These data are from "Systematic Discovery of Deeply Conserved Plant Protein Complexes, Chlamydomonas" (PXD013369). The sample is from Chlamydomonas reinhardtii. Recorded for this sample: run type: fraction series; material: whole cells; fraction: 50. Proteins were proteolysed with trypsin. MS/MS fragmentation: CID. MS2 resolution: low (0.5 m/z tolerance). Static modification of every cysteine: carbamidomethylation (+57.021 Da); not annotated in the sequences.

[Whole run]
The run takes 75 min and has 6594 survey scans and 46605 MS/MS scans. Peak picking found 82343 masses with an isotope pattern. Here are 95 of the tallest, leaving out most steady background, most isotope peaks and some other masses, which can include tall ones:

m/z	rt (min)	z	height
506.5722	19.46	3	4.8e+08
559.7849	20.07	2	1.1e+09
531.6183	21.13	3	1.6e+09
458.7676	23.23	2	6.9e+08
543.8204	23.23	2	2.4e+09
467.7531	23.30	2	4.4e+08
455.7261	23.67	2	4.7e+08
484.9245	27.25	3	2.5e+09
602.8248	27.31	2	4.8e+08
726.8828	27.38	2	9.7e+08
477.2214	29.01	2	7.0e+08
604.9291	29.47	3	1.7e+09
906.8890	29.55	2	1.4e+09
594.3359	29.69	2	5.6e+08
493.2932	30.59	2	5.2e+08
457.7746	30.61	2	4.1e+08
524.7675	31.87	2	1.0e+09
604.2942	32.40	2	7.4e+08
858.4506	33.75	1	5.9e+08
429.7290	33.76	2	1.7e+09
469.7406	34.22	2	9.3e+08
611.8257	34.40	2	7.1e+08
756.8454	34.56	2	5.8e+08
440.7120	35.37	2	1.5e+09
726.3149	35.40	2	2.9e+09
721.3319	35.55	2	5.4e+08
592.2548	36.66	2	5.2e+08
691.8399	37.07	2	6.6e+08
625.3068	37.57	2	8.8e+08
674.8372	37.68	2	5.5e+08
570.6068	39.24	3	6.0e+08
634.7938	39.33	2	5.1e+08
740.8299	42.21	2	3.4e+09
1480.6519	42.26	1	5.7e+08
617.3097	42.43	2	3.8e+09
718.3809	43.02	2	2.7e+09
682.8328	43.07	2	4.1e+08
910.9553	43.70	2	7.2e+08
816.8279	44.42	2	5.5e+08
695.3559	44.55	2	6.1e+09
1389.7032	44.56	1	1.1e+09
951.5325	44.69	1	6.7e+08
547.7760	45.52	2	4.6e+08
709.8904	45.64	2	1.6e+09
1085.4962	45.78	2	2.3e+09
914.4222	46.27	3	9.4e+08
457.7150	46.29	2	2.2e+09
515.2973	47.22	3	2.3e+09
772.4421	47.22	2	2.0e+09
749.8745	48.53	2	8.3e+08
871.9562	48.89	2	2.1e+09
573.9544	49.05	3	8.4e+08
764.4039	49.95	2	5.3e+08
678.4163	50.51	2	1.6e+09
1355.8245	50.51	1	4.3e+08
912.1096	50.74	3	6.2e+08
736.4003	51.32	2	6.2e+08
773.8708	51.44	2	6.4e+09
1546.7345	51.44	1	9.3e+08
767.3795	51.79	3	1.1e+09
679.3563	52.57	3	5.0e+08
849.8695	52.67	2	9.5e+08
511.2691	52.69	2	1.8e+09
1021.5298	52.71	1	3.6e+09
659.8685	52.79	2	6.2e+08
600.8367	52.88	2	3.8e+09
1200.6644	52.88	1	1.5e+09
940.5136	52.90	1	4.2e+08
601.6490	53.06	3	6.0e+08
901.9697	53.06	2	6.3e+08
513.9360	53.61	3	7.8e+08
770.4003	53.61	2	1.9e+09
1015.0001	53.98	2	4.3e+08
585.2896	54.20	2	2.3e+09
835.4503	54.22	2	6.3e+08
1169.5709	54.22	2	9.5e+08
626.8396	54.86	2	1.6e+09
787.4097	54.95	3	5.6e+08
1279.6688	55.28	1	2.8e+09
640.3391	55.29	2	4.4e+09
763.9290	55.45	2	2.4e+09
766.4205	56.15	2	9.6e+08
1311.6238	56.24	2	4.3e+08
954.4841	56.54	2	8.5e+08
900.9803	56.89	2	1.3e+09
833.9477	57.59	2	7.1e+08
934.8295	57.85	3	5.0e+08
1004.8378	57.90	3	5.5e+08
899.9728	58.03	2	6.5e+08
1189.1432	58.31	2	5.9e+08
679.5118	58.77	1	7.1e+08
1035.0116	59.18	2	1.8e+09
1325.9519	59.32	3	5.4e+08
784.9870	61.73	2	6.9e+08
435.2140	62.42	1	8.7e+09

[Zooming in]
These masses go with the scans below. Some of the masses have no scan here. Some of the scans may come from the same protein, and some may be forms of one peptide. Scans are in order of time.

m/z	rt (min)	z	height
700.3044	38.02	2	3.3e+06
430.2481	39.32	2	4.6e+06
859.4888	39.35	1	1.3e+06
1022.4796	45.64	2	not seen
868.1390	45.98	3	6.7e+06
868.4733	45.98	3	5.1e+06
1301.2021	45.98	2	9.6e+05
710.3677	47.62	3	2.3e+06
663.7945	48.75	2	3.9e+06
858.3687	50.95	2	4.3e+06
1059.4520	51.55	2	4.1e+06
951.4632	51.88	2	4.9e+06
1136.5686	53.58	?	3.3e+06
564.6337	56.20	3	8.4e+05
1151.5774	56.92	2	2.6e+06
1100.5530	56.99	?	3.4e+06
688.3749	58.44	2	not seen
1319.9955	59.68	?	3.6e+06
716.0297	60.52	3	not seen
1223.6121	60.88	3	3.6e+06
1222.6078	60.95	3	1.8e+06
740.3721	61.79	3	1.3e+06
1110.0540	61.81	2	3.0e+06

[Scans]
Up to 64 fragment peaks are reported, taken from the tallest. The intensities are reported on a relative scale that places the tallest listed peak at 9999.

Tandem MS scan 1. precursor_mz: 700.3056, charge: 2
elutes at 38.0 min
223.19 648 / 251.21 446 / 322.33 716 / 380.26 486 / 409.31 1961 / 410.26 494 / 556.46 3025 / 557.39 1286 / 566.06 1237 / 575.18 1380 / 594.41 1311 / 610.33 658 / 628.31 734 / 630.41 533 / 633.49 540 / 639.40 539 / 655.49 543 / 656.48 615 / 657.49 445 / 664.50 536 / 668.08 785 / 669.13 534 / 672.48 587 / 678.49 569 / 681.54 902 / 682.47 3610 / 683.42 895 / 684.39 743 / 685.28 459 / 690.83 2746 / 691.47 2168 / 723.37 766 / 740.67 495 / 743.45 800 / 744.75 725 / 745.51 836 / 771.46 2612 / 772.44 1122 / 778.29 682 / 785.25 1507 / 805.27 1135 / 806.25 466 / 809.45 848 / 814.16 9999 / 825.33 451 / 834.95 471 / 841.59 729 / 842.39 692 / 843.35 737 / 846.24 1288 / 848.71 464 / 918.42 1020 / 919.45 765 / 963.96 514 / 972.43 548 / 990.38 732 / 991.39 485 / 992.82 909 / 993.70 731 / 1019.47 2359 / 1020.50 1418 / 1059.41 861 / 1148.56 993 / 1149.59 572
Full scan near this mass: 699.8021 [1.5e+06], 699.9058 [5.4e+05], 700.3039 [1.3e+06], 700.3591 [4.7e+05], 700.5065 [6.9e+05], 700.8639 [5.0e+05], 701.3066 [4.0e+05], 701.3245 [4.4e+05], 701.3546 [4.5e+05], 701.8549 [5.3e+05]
Candidate: SYETM(ox)SQFSFR via the M+1 peak (confidence 99%)
From: NADH:ubiquinone reductase (non-electrogenic) (CHLRE_19g750547v5, A0A2K3CNE3)
Peak assignments: a2 at 223.19, b2 at 251.21, y2 at 322.33, b3 at 380.26, y3 at 409.31, y3 M+1 at 410.26, y4 at 556.46, y4 M+1 at 557.39, b5-H2O at 610.33, b5 at 628.31, y10++ at 656.48, precursor-H2O++ at 690.83, y6 at 771.46, y6 M+1 at 772.44, b7-H2O at 825.33, b7 at 843.35, y7 at 918.42, y7 M+1 at 919.45, b8-H2O at 972.43, b8 at 990.38, b8 M+1 at 991.39, y8 at 1019.47, y8 M+1 at 1020.50, b9-H2O at 1059.41, y9 at 1148.56, y9 M+1 at 1149.59

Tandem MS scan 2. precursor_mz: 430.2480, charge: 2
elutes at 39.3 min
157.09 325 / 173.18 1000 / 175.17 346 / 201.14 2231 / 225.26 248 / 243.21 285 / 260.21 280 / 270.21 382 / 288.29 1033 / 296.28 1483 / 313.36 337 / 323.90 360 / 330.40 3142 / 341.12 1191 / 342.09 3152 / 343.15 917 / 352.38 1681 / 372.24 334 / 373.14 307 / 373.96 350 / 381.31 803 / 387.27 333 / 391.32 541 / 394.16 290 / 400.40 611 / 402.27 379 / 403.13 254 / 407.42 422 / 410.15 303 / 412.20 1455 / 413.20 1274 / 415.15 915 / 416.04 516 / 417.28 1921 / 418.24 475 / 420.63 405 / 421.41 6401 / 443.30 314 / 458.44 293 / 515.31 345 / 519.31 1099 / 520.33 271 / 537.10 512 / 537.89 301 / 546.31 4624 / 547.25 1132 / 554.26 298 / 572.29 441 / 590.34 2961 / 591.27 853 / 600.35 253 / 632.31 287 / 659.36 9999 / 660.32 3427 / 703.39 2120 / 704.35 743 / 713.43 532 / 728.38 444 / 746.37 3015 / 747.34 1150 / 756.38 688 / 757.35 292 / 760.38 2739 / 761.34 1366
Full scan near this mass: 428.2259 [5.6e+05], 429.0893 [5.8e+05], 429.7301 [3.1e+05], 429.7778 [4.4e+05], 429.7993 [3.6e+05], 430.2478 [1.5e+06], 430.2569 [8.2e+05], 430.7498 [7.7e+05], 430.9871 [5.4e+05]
Candidate: LSLEELR (confidence 90%)
From: NADH:ubiquinone reductase (non-electrogenic) (CHLRE_19g750547v5, A0A2K3CNE3)
Peak assignments: y1-H2O at 157.09, a2 at 173.18, y1 at 175.17, b2 at 201.14, y2-H2O at 270.21, y2 at 288.29, b3-H2O at 296.28, y5++ at 330.40, y3 at 417.28, y3 M+1 at 418.24, precursor-H2O++ at 421.41, b4 at 443.30, y4 at 546.31, y4 M+1 at 547.25, b5-H2O at 554.26, b5 at 572.29, y5 at 659.36, y5 M+1 at 660.32, y6-H2O at 728.38, y6 at 746.37, y6 M+1 at 747.34

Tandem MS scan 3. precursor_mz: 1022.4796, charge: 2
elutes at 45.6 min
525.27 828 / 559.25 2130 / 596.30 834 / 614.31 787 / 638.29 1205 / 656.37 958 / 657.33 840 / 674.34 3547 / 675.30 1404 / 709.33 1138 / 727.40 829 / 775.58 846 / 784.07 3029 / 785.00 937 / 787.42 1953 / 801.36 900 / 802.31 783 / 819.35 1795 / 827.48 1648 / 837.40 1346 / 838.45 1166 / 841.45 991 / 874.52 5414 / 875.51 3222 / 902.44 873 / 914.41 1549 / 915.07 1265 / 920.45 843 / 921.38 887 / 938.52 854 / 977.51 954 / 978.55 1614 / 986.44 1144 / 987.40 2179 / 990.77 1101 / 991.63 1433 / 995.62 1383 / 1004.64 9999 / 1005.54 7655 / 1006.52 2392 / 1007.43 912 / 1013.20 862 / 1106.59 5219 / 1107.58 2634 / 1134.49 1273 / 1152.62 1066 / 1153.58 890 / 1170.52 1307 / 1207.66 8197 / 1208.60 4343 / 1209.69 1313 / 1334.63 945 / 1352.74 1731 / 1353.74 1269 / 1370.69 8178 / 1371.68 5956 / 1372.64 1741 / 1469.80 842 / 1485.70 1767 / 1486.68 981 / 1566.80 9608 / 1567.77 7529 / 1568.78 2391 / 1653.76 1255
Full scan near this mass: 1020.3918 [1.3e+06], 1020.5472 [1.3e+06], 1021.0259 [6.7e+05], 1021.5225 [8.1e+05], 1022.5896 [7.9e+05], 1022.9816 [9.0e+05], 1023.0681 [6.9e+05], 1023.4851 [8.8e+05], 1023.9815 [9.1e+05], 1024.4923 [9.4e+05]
Candidate: SESSSPVYTTMSLDGQNLK (confidence 99%)
From: NADH:ubiquinone reductase (non-electrogenic) (CHLRE_19g750547v5, A0A2K3CNE3)
Peak assignments: y5 at 559.25, b7-H2O or y6-H2O at 656.37, y6 or b7 at 674.34, y14++ at 784.07, y7 at 787.42, b8-H2O at 819.35, y15++ at 827.48, b8 at 837.40, y8 at 874.52, y8 M+1 at 875.51, y17++ at 914.41, b9-H2O at 920.45, b9 at 938.52, y9 at 1005.54, y9 M+1 at 1006.52, y10 at 1106.59, y10 M+1 at 1107.58, b11 at 1170.52, y11 at 1207.66, y11 M+1 at 1208.60, y12 at 1370.69, y12 M+1 at 1371.68, y13 at 1469.80, b14 at 1485.70, b14 M+1 at 1486.68, y14 at 1566.80, y14 M+1 at 1567.77, y15 or b16-NH3 at 1653.76

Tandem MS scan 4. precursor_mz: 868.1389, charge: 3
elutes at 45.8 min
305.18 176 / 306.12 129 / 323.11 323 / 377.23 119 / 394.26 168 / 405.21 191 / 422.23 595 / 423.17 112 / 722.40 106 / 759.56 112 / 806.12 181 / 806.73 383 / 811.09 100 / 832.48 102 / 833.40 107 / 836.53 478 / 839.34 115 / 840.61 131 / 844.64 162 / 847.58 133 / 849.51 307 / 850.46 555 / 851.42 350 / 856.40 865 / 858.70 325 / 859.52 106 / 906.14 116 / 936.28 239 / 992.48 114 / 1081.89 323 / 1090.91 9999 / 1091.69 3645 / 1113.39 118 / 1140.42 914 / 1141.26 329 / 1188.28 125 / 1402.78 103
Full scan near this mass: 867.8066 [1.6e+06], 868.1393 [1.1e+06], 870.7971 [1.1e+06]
Candidate: ANHVPVIAQLRPGIVELSSGADTEK via the M+1 peak (confidence 90%)
From: ATP synthase F1 complex delta/epsilon subunit N-terminal domain-containing protein (CHLRE_11g467707v5, A8J9X1)
Peak assignments: b3 at 323.11, b4 at 422.23, b4 M+1 at 423.17, y16++ at 836.53, y18++ at 936.28, y21-H2O++ at 1081.89, y21++ at 1090.91, y22++ at 1140.42

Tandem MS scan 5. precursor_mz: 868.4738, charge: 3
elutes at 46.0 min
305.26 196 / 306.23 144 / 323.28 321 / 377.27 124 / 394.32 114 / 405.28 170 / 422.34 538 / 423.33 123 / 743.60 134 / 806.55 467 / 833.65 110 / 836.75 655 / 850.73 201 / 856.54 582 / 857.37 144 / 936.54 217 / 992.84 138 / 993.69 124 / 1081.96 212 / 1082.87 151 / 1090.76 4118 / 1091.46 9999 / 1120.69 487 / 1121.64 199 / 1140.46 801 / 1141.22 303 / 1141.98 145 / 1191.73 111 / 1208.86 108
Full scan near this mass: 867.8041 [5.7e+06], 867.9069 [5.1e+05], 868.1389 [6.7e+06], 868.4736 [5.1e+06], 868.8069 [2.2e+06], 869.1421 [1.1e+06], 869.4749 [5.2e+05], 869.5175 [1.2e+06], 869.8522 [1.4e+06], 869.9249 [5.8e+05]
Candidate: ANHVPVIAQLRPGIVELSSGADTEK via the M+2 peak (confidence 90%)
From: ATP synthase F1 complex delta/epsilon subunit N-terminal domain-containing protein (CHLRE_11g467707v5, A8J9X1)
Peak assignments: b3 at 323.28, b4 at 422.34, b4 M+1 at 423.33, y23+++ at 806.55, y16++ at 836.75, y21-H2O++ at 1081.96, y21++ at 1090.76, y22++ at 1140.46

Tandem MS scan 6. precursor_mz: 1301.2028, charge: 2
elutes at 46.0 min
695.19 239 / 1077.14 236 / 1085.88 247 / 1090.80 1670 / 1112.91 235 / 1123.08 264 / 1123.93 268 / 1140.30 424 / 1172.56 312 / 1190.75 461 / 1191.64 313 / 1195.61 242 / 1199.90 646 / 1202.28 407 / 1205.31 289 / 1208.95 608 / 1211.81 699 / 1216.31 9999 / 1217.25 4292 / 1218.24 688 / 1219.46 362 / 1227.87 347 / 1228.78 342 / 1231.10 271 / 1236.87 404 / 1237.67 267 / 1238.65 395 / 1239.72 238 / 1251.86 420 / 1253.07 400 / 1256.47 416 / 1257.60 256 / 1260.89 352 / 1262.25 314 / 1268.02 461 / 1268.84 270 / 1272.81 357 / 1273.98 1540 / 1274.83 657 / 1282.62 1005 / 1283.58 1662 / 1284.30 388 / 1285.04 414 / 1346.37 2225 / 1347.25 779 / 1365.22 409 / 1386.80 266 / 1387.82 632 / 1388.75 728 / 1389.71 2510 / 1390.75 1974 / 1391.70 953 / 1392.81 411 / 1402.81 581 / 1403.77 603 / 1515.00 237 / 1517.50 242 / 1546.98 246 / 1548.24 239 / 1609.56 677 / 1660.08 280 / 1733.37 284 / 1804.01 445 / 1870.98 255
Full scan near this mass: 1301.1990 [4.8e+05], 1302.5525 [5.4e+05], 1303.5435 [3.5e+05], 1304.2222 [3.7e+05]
Candidate: ANHVPVIAQLRPGIVELSSGADTEK (confidence 65%)
From: ATP synthase F1 complex delta/epsilon subunit N-terminal domain-containing protein (CHLRE_11g467707v5, A8J9X1), if the peptide is right
Peak assignments: y21++ at 1090.80, y22++ at 1140.30, y14 at 1402.81, y14 M+1 at 1403.77, y18 at 1870.98

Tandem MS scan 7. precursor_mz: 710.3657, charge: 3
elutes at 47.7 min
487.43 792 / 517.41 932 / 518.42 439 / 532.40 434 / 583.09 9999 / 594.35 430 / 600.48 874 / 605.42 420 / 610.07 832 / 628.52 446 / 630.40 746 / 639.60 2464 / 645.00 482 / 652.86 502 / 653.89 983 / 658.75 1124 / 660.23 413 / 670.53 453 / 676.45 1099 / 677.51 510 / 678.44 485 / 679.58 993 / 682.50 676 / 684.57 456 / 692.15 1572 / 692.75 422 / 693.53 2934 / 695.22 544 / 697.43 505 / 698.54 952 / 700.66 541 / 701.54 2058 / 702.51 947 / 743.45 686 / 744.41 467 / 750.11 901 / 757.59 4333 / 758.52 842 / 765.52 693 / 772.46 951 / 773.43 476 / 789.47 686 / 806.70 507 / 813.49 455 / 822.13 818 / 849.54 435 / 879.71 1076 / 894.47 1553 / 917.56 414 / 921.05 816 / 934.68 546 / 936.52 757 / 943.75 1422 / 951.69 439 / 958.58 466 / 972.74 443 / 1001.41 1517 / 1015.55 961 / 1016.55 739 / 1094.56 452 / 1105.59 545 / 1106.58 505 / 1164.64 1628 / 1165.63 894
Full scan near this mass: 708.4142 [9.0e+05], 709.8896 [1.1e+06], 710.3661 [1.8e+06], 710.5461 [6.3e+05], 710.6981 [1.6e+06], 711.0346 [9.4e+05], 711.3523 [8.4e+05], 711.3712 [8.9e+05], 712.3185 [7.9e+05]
Candidate: VKGSDGSIWALGDAATIDQPK (confidence 99%)
From: NADH:ubiquinone reductase (non-electrogenic) (CHLRE_19g750547v5, A0A2K3CNE3)
Peak assignments: y5 or y12++ at 600.48, b14++ at 679.58, y13++ at 693.53, y6 at 701.54, y6 M+1 at 702.51, y14++ at 750.11, b16++ at 765.52, y7 at 772.46, y7 M+1 at 773.43, y16++ or b17++ at 822.13, y17++ or b18++ at 879.71, b19++ at 943.75, y19++ at 951.69, y9 at 958.58, b10 at 1001.41, y10 or y20++ at 1015.55

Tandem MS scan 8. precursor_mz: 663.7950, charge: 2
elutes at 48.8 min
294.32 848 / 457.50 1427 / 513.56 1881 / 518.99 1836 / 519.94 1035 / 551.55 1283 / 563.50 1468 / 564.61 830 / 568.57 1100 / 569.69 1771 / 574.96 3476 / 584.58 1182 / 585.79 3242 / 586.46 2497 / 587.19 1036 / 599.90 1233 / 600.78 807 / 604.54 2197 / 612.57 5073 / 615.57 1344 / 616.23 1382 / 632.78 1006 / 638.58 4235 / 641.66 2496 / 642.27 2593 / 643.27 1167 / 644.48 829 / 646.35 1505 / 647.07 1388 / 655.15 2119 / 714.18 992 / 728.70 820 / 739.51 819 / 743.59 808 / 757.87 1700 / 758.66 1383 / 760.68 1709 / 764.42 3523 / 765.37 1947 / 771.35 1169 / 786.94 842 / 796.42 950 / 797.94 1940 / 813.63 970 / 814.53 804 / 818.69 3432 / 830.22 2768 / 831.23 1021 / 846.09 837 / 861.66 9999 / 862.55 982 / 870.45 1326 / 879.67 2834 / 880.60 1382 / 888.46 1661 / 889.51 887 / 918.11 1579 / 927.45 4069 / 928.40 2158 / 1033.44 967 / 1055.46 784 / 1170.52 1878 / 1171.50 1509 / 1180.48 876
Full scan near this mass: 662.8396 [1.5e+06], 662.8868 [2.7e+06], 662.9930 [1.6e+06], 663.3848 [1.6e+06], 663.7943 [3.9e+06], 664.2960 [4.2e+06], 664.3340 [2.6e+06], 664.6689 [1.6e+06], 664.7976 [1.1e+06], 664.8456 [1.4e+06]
Candidate: GVDQYCFYFK (confidence 99%)
From: NADH:ubiquinone reductase (non-electrogenic) (CHLRE_19g750547v5, A0A2K3CNE3)
Peak assignments: y2 at 294.32, y8++ at 585.79, y4 at 604.54, precursor-H2O++ at 655.15, y5 at 764.42, y5 M+1 at 765.37, b7 at 870.45, y6 at 927.45, y6 M+1 at 928.40, b8 at 1033.44, y7 at 1055.46, y8 at 1170.52, y8 M+1 at 1171.50, b9 at 1180.48

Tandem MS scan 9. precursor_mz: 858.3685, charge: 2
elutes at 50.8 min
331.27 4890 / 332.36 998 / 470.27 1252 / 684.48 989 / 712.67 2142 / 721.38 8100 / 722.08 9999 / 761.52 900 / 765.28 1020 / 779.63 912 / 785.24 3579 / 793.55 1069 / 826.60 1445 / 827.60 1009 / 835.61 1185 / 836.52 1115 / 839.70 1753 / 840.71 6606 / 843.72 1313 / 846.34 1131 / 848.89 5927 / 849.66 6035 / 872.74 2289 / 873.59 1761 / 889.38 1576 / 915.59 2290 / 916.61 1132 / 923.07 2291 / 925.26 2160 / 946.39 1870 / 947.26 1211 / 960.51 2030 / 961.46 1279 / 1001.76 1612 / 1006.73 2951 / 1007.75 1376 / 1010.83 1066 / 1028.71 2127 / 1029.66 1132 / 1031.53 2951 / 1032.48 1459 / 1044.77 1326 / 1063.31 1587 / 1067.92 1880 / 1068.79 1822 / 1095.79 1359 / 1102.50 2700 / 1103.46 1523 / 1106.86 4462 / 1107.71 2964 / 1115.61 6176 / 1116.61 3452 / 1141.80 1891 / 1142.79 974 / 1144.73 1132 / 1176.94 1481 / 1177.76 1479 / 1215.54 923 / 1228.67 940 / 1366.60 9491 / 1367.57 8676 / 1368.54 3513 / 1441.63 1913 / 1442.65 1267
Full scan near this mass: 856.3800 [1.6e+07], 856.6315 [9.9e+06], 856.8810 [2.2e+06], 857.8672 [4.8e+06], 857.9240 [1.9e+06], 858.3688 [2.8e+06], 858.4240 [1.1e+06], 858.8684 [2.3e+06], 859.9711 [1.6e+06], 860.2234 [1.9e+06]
Candidate: none found

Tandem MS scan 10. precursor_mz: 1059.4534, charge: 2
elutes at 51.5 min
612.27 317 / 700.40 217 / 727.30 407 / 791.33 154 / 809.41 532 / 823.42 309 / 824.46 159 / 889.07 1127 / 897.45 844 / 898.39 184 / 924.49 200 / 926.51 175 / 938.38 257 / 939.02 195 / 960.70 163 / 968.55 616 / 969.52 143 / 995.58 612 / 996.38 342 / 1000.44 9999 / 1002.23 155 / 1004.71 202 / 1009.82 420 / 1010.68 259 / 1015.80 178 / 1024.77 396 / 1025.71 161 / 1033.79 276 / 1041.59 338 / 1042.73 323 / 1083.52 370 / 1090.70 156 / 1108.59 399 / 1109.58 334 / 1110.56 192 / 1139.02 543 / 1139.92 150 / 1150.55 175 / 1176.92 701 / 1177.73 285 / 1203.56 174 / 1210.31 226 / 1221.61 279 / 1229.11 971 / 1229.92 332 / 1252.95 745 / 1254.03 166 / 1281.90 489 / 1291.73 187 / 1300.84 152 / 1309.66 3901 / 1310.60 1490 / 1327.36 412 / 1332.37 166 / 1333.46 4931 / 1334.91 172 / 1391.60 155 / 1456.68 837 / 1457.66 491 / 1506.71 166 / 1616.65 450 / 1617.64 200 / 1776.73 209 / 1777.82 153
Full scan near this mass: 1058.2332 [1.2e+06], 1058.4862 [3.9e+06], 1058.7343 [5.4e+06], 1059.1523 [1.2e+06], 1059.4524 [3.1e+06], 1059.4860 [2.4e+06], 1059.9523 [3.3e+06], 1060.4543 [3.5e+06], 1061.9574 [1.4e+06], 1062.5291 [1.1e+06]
Candidate: ELVCCFPEDAGLDSACFK (confidence 99%)
From: NADH:ubiquinone reductase (non-electrogenic) (CHLRE_19g750547v5, A0A2K3CNE3)
Peak assignments: y5 at 612.27, y6 at 727.30, b6 at 809.41, y7-NH3 at 823.42, y7-NH3 M+1 at 824.46, y15++ at 889.07, y8 at 897.45, y8 M+1 at 898.39, y16++ at 938.38, y9 at 968.55, y9 M+1 at 969.52, y10 at 1083.52, b10-H2O at 1203.56, b10 at 1221.61, y12 at 1309.66, y12 M+1 at 1310.60, b12 at 1391.60, y13 at 1456.68, y13 M+1 at 1457.66, y14 at 1616.65, y14 M+1 at 1617.64, y15 at 1776.73, y15 M+1 at 1777.82

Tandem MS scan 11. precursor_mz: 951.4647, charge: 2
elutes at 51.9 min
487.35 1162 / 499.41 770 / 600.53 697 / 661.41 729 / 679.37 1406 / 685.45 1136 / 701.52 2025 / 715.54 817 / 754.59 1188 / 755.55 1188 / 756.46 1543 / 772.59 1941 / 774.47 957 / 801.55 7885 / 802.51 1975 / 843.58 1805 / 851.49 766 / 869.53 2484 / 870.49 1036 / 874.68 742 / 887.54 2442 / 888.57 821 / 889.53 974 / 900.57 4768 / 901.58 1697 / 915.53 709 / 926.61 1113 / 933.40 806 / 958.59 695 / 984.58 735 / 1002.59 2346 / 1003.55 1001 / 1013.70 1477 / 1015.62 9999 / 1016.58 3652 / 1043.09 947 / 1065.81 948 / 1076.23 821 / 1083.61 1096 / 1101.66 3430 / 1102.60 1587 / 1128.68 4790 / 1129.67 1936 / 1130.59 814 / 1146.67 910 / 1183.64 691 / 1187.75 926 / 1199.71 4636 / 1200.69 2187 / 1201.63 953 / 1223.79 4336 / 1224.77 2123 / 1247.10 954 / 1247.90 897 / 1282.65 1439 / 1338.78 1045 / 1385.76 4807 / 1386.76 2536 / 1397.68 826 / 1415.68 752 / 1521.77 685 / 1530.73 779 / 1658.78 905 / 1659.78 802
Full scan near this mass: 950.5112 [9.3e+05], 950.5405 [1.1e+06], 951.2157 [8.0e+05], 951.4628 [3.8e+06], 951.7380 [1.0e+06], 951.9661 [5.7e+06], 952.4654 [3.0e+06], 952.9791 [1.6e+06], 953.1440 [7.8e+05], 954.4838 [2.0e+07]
Relative to scan 7, this peptide measures about 227.16 Da lighter. The peaks in common include scan 7's y6, y7 and y9. Shifted by that mass: scan 7's b10 to 774.47 (b8 here).
Candidate: GSDGSIWALGDAATIDQPK (confidence 98%)
From: NADH:ubiquinone reductase (non-electrogenic) (CHLRE_19g750547v5, A0A2K3CNE3)
Peak assignments: y4 at 487.35, b6-H2O at 499.41, y5 at 600.53, b7-H2O at 685.45, y6 at 701.52, y7-H2O at 754.59, y7-NH3 at 755.55, b8-H2O at 756.46, y7 at 772.59, b8 at 774.47, y8 at 843.58, b9-H2O at 869.53, b9-H2O M+1 at 870.49, b9 at 887.54, b9 M+1 at 888.57, b10-H2O at 926.61, y9 at 958.59, y10 at 1015.62, y10 M+1 at 1016.58, y11 at 1128.68, y11 M+1 at 1129.67, b13-H2O at 1183.64, y12 at 1199.71, y12 M+1 at 1200.69, y13 at 1385.76, y13 M+1 at 1386.76, b15-H2O at 1397.68, b15 at 1415.68, b16 at 1530.73, b17 at 1658.78, b17 M+1 at 1659.78

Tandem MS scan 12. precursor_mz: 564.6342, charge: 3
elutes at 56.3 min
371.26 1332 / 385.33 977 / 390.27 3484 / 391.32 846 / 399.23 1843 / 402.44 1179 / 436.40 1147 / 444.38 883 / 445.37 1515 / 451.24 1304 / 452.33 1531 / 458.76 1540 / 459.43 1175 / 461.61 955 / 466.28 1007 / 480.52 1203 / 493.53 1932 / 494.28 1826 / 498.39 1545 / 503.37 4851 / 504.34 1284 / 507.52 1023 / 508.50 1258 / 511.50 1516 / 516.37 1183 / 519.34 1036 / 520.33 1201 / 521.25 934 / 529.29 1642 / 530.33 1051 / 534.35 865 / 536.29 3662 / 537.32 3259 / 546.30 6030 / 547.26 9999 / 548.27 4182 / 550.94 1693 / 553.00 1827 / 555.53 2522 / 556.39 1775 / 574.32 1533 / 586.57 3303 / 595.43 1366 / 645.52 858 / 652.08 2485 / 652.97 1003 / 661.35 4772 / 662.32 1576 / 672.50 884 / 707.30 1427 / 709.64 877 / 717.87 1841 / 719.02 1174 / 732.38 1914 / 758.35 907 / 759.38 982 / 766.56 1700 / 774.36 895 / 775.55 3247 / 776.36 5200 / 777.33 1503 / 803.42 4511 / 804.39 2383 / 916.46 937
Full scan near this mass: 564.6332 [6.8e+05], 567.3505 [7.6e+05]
Candidate: AALELYAALDSALDQK (confidence 99%)
From: ATP synthase F1 complex delta/epsilon subunit N-terminal domain-containing protein (CHLRE_11g467707v5, A8J9X1)
Peak assignments: y3 at 390.27, y3 M+1 at 391.32, b8++ at 402.44, y8++ at 445.37, b9++ at 458.76, y4 at 503.37, y4 M+1 at 504.34, y10++ or b10++ at 516.37, y5 at 574.32, b12-H2O++ at 586.57, b12++ at 595.43, b13++ at 652.08, y6 or b6 at 661.35, b7 at 732.38, y7-H2O at 758.35, y7-NH3 at 759.38, y14++ at 775.55, y7 at 776.36, y7 M+1 at 777.33, b8 at 803.42, b8 M+1 at 804.39, b9 at 916.46

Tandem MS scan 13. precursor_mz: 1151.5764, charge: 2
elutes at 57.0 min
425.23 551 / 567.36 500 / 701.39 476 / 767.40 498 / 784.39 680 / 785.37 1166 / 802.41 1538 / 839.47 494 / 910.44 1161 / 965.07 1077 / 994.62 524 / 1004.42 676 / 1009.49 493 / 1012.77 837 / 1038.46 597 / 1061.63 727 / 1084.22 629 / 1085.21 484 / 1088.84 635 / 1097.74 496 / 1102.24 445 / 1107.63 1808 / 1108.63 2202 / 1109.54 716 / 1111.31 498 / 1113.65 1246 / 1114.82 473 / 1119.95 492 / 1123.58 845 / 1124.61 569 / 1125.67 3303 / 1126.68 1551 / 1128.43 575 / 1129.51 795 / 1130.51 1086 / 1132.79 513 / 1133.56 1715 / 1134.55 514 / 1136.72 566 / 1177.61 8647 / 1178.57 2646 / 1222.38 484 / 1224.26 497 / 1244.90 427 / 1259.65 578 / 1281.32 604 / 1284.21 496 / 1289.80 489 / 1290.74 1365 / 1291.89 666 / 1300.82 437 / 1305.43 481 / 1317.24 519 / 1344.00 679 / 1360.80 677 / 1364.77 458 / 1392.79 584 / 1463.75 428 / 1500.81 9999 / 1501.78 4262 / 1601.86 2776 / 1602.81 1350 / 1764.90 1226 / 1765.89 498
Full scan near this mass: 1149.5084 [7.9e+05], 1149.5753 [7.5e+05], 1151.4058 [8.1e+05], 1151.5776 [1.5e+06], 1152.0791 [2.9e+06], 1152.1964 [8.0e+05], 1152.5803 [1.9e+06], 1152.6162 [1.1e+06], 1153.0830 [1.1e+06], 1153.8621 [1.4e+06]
Candidate: NYFLYTPLLPAVATGTM(ox)EER (confidence 99%)
From: NADH:ubiquinone reductase (non-electrogenic) (CHLRE_19g750547v5, A0A2K3CNE3)
Peak assignments: b3 at 425.23, b5 at 701.39, b6-H2O at 784.39, b6-NH3 at 785.37, b6 at 802.41, y7 at 839.47, y8 at 910.44, b8-H2O at 994.62, y9 at 1009.49, a9 at 1097.74, b9-H2O at 1107.63, b9-NH3 at 1108.63, b9-NH3 M+1 at 1109.54, b9 at 1125.67, b9 M+1 at 1126.68, y11 at 1177.61, y11 M+1 at 1178.57, y12 at 1290.74, y12 M+1 at 1291.89, a12 at 1364.77, b12 at 1392.79, b13 at 1463.75, y14 at 1500.81, y14 M+1 at 1501.78, y15 at 1601.86, y15 M+1 at 1602.81, y16 at 1764.90, y16 M+1 at 1765.89

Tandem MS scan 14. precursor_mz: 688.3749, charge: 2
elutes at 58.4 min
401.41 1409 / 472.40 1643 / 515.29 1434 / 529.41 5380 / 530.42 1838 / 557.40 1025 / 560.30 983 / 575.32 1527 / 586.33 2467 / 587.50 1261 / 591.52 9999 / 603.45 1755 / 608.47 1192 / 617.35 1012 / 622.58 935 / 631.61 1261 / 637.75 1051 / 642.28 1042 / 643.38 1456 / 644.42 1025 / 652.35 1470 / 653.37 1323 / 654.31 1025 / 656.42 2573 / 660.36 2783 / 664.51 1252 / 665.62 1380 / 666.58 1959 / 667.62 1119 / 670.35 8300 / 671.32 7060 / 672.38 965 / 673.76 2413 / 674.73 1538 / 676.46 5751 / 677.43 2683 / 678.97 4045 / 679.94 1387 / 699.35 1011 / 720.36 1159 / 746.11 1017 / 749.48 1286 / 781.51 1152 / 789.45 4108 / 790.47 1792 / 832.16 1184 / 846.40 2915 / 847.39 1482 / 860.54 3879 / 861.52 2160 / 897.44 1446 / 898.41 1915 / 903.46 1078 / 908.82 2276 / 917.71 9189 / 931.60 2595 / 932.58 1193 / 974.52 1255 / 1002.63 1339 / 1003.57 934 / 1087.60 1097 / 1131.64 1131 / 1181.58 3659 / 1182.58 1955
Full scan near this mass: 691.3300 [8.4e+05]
Candidate: DQEAAALFGALLR via the M+1 peak (confidence 90%)
Peak assignments: y3 at 401.41, y4 at 472.40, b5 at 515.29, y5 at 529.41, y5 M+1 at 530.42, b6 at 586.33, b6 M+1 at 587.50, y6 at 676.46, y6 M+1 at 677.43, precursor-H2O++ at 678.97, b7 at 699.35, y7 at 789.45, y7 M+1 at 790.47, b8 at 846.40, b8 M+1 at 847.39, y8 at 860.54, y8 M+1 at 861.52, b9 at 903.46, y9 at 931.60, y9 M+1 at 932.58, b10 at 974.52, y10 at 1002.63, y10 M+1 at 1003.57, b11 at 1087.60, y11 at 1131.64

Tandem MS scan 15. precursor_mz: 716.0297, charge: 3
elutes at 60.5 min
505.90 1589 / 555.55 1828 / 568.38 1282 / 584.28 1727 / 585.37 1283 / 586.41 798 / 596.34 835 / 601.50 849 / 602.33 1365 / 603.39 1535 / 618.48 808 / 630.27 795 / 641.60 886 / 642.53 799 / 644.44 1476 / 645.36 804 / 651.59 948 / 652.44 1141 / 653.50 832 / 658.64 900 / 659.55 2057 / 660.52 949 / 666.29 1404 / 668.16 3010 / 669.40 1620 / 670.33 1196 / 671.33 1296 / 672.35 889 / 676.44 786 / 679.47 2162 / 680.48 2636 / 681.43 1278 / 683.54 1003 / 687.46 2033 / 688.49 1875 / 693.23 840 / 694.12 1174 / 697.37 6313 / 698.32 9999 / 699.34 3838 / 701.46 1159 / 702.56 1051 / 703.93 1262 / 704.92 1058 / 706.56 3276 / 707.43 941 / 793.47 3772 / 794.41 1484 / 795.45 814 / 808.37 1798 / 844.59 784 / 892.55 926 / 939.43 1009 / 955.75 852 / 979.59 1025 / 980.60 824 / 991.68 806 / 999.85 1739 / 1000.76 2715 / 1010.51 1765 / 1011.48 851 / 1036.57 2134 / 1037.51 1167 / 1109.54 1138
Candidate: MSYDVLVMAVGSVNNTFGIK via the M+1 peak (confidence 90%)
From: NADH:ubiquinone reductase (non-electrogenic) (CHLRE_19g750547v5, A0A2K3CNE3)
Peak assignments: b10++ at 555.55, y11++ at 568.38, b5 at 596.34, b13-H2O++ at 668.16, y6 at 679.47, y7 at 793.47, y7 M+1 at 794.41, b7 at 808.37, y8 at 892.55, b8 at 939.43, y9 at 979.59, b9 at 1010.51, b9 M+1 at 1011.48, y10 at 1036.57, y10 M+1 at 1037.51, b10 at 1109.54

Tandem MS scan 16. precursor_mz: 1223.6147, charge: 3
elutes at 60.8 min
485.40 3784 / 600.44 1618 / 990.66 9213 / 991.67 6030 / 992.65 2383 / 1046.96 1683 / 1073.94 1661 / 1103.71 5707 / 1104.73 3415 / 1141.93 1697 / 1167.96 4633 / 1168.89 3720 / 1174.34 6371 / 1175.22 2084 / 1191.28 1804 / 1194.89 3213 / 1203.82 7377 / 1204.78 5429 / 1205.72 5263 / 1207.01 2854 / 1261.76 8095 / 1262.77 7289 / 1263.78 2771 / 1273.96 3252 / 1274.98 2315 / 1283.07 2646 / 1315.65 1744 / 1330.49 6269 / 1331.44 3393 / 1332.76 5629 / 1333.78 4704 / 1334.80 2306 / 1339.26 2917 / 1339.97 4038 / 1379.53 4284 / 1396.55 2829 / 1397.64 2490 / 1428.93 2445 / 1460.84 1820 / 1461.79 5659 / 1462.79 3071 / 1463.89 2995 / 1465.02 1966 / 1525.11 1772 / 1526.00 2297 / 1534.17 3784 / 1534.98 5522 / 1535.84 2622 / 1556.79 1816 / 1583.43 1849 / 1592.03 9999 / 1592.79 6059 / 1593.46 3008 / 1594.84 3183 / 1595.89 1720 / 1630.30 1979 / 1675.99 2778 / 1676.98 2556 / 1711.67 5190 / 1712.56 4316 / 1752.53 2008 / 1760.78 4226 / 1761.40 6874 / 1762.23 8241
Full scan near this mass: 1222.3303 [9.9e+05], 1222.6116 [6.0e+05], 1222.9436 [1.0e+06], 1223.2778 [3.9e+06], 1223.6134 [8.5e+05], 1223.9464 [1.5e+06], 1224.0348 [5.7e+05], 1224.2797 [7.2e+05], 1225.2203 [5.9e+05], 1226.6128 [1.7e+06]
Candidate: FFIAGGFAFVHPN(deam)GVADICALEAGTLDQFDPAAVK via the M+2 peak (confidence 90%)
From: ATP synthase F1 complex delta/epsilon subunit N-terminal domain-containing protein (CHLRE_11g467707v5, A8J9X1)
Peak assignments: y5 at 485.40, y6 at 600.44, y9 at 990.66, y9 M+1 at 991.67, b20++ at 1046.96, y10 at 1103.71, y10 M+1 at 1104.73, y34+++ at 1174.34, b23-H2O++ or b11 at 1194.89, b23++ at 1203.82, y11 at 1204.78, y12 at 1261.76, y12 M+1 at 1262.77, b25++ at 1283.07, y13 at 1332.76, y13 M+1 at 1333.78, b26++ at 1339.26, y27++ at 1428.93, b28++ at 1460.84, y14 at 1461.79, y14 M+1 at 1462.79, b29++ at 1534.17, b30++ at 1592.03, y31++ at 1594.84, y32++ at 1630.30, b32++ at 1675.99, b33++ at 1711.67, y34++ or b34++ at 1760.78

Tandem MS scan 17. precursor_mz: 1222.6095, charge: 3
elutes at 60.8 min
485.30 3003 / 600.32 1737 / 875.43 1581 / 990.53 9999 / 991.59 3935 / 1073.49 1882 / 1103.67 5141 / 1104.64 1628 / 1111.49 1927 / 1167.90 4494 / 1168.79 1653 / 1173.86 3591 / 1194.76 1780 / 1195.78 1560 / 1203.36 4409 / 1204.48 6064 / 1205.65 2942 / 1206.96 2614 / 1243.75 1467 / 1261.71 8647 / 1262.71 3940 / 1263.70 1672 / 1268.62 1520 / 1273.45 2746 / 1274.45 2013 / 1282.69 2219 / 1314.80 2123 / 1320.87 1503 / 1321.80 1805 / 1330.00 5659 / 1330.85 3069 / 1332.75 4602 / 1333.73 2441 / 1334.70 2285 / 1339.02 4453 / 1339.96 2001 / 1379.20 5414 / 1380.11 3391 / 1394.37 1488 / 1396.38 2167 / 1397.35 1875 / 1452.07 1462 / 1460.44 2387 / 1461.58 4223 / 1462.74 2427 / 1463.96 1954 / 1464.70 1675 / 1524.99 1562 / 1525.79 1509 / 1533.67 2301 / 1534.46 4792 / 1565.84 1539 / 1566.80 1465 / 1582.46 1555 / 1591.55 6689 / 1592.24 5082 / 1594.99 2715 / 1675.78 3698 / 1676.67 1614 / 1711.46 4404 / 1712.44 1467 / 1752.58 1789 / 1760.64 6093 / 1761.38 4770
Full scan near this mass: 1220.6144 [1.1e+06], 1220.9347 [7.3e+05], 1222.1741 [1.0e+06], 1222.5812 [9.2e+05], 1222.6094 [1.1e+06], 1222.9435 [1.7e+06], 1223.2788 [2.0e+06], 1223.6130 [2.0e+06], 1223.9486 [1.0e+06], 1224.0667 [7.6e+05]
Candidate: FFIAGGFAFVHPNGVADICALEAGTLDQFDPAAVK (confidence 90%)
From: ATP synthase F1 complex delta/epsilon subunit N-terminal domain-containing protein (CHLRE_11g467707v5, A8J9X1)
Peak assignments: y5 at 485.30, y6 at 600.32, y8 at 875.43, y9 at 990.53, y9 M+1 at 991.59, y10 at 1103.67, y10 M+1 at 1104.64, b22++ at 1167.90, y34+++ at 1173.86, b23++ at 1203.36, y11 at 1204.48, y11 M+1 at 1205.65, y12-H2O at 1243.75, y12 at 1261.71, y12 M+1 at 1262.71, y13-H2O at 1314.80, y13 at 1332.75, y13 M+1 at 1333.73, b26++ at 1339.02, b27++ at 1396.38, b28++ at 1460.44, y14 at 1461.58, b29-H2O++ at 1524.99, b29++ at 1533.67, y30++ at 1565.84, b30-H2O++ at 1582.46, b30++ at 1591.55, b32++ at 1675.78, b34++ at 1760.64

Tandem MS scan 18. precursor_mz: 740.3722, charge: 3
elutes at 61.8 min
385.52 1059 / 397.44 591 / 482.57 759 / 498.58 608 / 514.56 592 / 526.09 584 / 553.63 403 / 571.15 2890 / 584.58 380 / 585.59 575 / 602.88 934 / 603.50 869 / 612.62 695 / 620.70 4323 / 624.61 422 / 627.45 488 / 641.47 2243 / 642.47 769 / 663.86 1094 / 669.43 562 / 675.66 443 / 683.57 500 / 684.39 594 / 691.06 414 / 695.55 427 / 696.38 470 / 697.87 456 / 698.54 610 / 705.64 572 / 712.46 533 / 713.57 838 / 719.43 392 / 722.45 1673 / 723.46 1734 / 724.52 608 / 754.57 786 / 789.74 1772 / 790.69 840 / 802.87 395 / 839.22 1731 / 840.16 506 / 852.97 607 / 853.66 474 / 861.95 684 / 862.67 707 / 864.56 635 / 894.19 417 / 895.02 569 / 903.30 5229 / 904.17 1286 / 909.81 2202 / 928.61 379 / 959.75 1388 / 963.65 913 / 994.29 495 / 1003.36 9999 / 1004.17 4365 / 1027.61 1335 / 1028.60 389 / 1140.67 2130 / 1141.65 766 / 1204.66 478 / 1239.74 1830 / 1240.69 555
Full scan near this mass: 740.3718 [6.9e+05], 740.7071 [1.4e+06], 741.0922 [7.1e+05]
Candidate: DVSIQVVELMDHVLSTYDR (confidence 99%)
From: NADH:ubiquinone reductase (non-electrogenic) (CHLRE_19g750547v5, A0A2K3CNE3)
Peak assignments: b4-H2O at 397.44, y9++ at 553.63, y5 at 641.47, a7 at 713.57, b7-H2O at 723.46, y6 at 754.57, y13++ at 789.74, y14++ at 839.22, y15++ at 903.30, y16++ at 959.75, y17++ at 1003.36

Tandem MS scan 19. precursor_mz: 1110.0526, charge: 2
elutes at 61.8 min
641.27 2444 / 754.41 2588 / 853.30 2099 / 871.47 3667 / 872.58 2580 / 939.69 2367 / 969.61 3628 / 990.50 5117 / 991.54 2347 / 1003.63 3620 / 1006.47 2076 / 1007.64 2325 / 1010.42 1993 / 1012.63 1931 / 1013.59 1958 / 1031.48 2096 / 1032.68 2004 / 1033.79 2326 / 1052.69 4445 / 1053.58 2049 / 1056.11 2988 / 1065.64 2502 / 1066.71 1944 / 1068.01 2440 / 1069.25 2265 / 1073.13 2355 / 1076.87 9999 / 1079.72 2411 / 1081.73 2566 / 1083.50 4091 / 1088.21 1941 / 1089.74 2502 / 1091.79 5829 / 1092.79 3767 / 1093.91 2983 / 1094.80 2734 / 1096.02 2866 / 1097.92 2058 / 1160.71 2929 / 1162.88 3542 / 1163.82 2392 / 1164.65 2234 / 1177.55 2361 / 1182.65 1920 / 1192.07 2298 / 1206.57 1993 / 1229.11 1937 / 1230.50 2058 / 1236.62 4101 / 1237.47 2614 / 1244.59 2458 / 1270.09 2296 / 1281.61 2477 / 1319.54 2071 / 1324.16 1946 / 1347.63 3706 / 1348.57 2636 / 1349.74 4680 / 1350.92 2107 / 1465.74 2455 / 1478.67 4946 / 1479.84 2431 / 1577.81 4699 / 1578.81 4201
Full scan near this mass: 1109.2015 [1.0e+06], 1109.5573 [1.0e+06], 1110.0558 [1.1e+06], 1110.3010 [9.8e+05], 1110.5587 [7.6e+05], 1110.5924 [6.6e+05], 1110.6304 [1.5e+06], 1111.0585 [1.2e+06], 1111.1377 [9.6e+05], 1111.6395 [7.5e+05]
Candidate: DVSIQVVELMDHVLSTYDR (confidence 99%)
From: NADH:ubiquinone reductase (non-electrogenic) (CHLRE_19g750547v5, A0A2K3CNE3)
Peak assignments: y5 at 641.27, y6 at 754.41, y8 at 990.50, y8 M+1 at 991.54, y18++ at 1052.69, y10 at 1236.62, y10 M+1 at 1237.47, y11 at 1349.74, y11 M+1 at 1350.92, b13 at 1465.74, y12 at 1478.67, y12 M+1 at 1479.84, y13 at 1577.81

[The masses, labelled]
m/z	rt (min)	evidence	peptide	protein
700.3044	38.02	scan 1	SYETM(ox)SQFSFR via the M+1 peak	NADH:ubiquinone reductase (non-electrogenic) (A0A2K3CNE3)
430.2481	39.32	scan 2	LSLEELR	NADH:ubiquinone reductase (non-electrogenic) (A0A2K3CNE3)
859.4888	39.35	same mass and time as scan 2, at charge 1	LSLEELR	NADH:ubiquinone reductase (non-electrogenic) (A0A2K3CNE3)
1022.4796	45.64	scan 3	SESSSPVYTTMSLDGQNLK	NADH:ubiquinone reductase (non-electrogenic) (A0A2K3CNE3)
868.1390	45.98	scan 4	ANHVPVIAQLRPGIVELSSGADTEK via the M+1 peak	ATP synthase F1 complex delta/epsilon subunit N-terminal domain-containing protein (A8J9X1)
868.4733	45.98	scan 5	ANHVPVIAQLRPGIVELSSGADTEK via the M+2 peak	ATP synthase F1 complex delta/epsilon subunit N-terminal domain-containing protein (A8J9X1)
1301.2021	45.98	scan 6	ANHVPVIAQLRPGIVELSSGADTEK (uncertain)	ATP synthase F1 complex delta/epsilon subunit N-terminal domain-containing protein (A8J9X1), if the peptide is right
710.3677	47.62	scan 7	VKGSDGSIWALGDAATIDQPK	NADH:ubiquinone reductase (non-electrogenic) (A0A2K3CNE3)
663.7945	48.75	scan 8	GVDQYCFYFK	NADH:ubiquinone reductase (non-electrogenic) (A0A2K3CNE3)
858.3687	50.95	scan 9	unlabelled	-
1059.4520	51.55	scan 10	ELVCCFPEDAGLDSACFK	NADH:ubiquinone reductase (non-electrogenic) (A0A2K3CNE3)
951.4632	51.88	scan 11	GSDGSIWALGDAATIDQPK	NADH:ubiquinone reductase (non-electrogenic) (A0A2K3CNE3)
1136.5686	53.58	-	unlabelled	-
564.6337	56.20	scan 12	AALELYAALDSALDQK	ATP synthase F1 complex delta/epsilon subunit N-terminal domain-containing protein (A8J9X1)
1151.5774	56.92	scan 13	NYFLYTPLLPAVATGTM(ox)EER	NADH:ubiquinone reductase (non-electrogenic) (A0A2K3CNE3)
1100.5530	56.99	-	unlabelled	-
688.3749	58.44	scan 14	DQEAAALFGALLR via the M+1 peak	-
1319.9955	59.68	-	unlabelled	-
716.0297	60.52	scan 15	MSYDVLVMAVGSVNNTFGIK via the M+1 peak	NADH:ubiquinone reductase (non-electrogenic) (A0A2K3CNE3)
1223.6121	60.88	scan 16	FFIAGGFAFVHPN(deam)GVADICALEAGTLDQFDPAAVK via the M+2 peak	ATP synthase F1 complex delta/epsilon subunit N-terminal domain-containing protein (A8J9X1)
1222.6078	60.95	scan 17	FFIAGGFAFVHPNGVADICALEAGTLDQFDPAAVK	ATP synthase F1 complex delta/epsilon subunit N-terminal domain-containing protein (A8J9X1)
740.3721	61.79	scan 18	DVSIQVVELMDHVLSTYDR	NADH:ubiquinone reductase (non-electrogenic) (A0A2K3CNE3)
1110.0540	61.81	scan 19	DVSIQVVELMDHVLSTYDR	NADH:ubiquinone reductase (non-electrogenic) (A0A2K3CNE3)

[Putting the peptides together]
- Scans 1, 2, 3, 7, 8, 10, 11, 13, 15, 18 and 19: 10 peptides of NADH:ubiquinone reductase (non-electrogenic) (CHLRE_19g750547v5, A0A2K3CNE3). These scans cover residues 56-74, 113-132, 162-209, 278-296, 380-400, 420-426 and 603-613 of its 635 residues.
- Scans 4, 5, 12, 16 and 17: 3 peptides of ATP synthase F1 complex delta/epsilon subunit N-terminal domain-containing protein (CHLRE_11g467707v5, A8J9X1). These scans cover residues 104-163 and 186-201 of its 202 residues. Scan 6 may belong here too.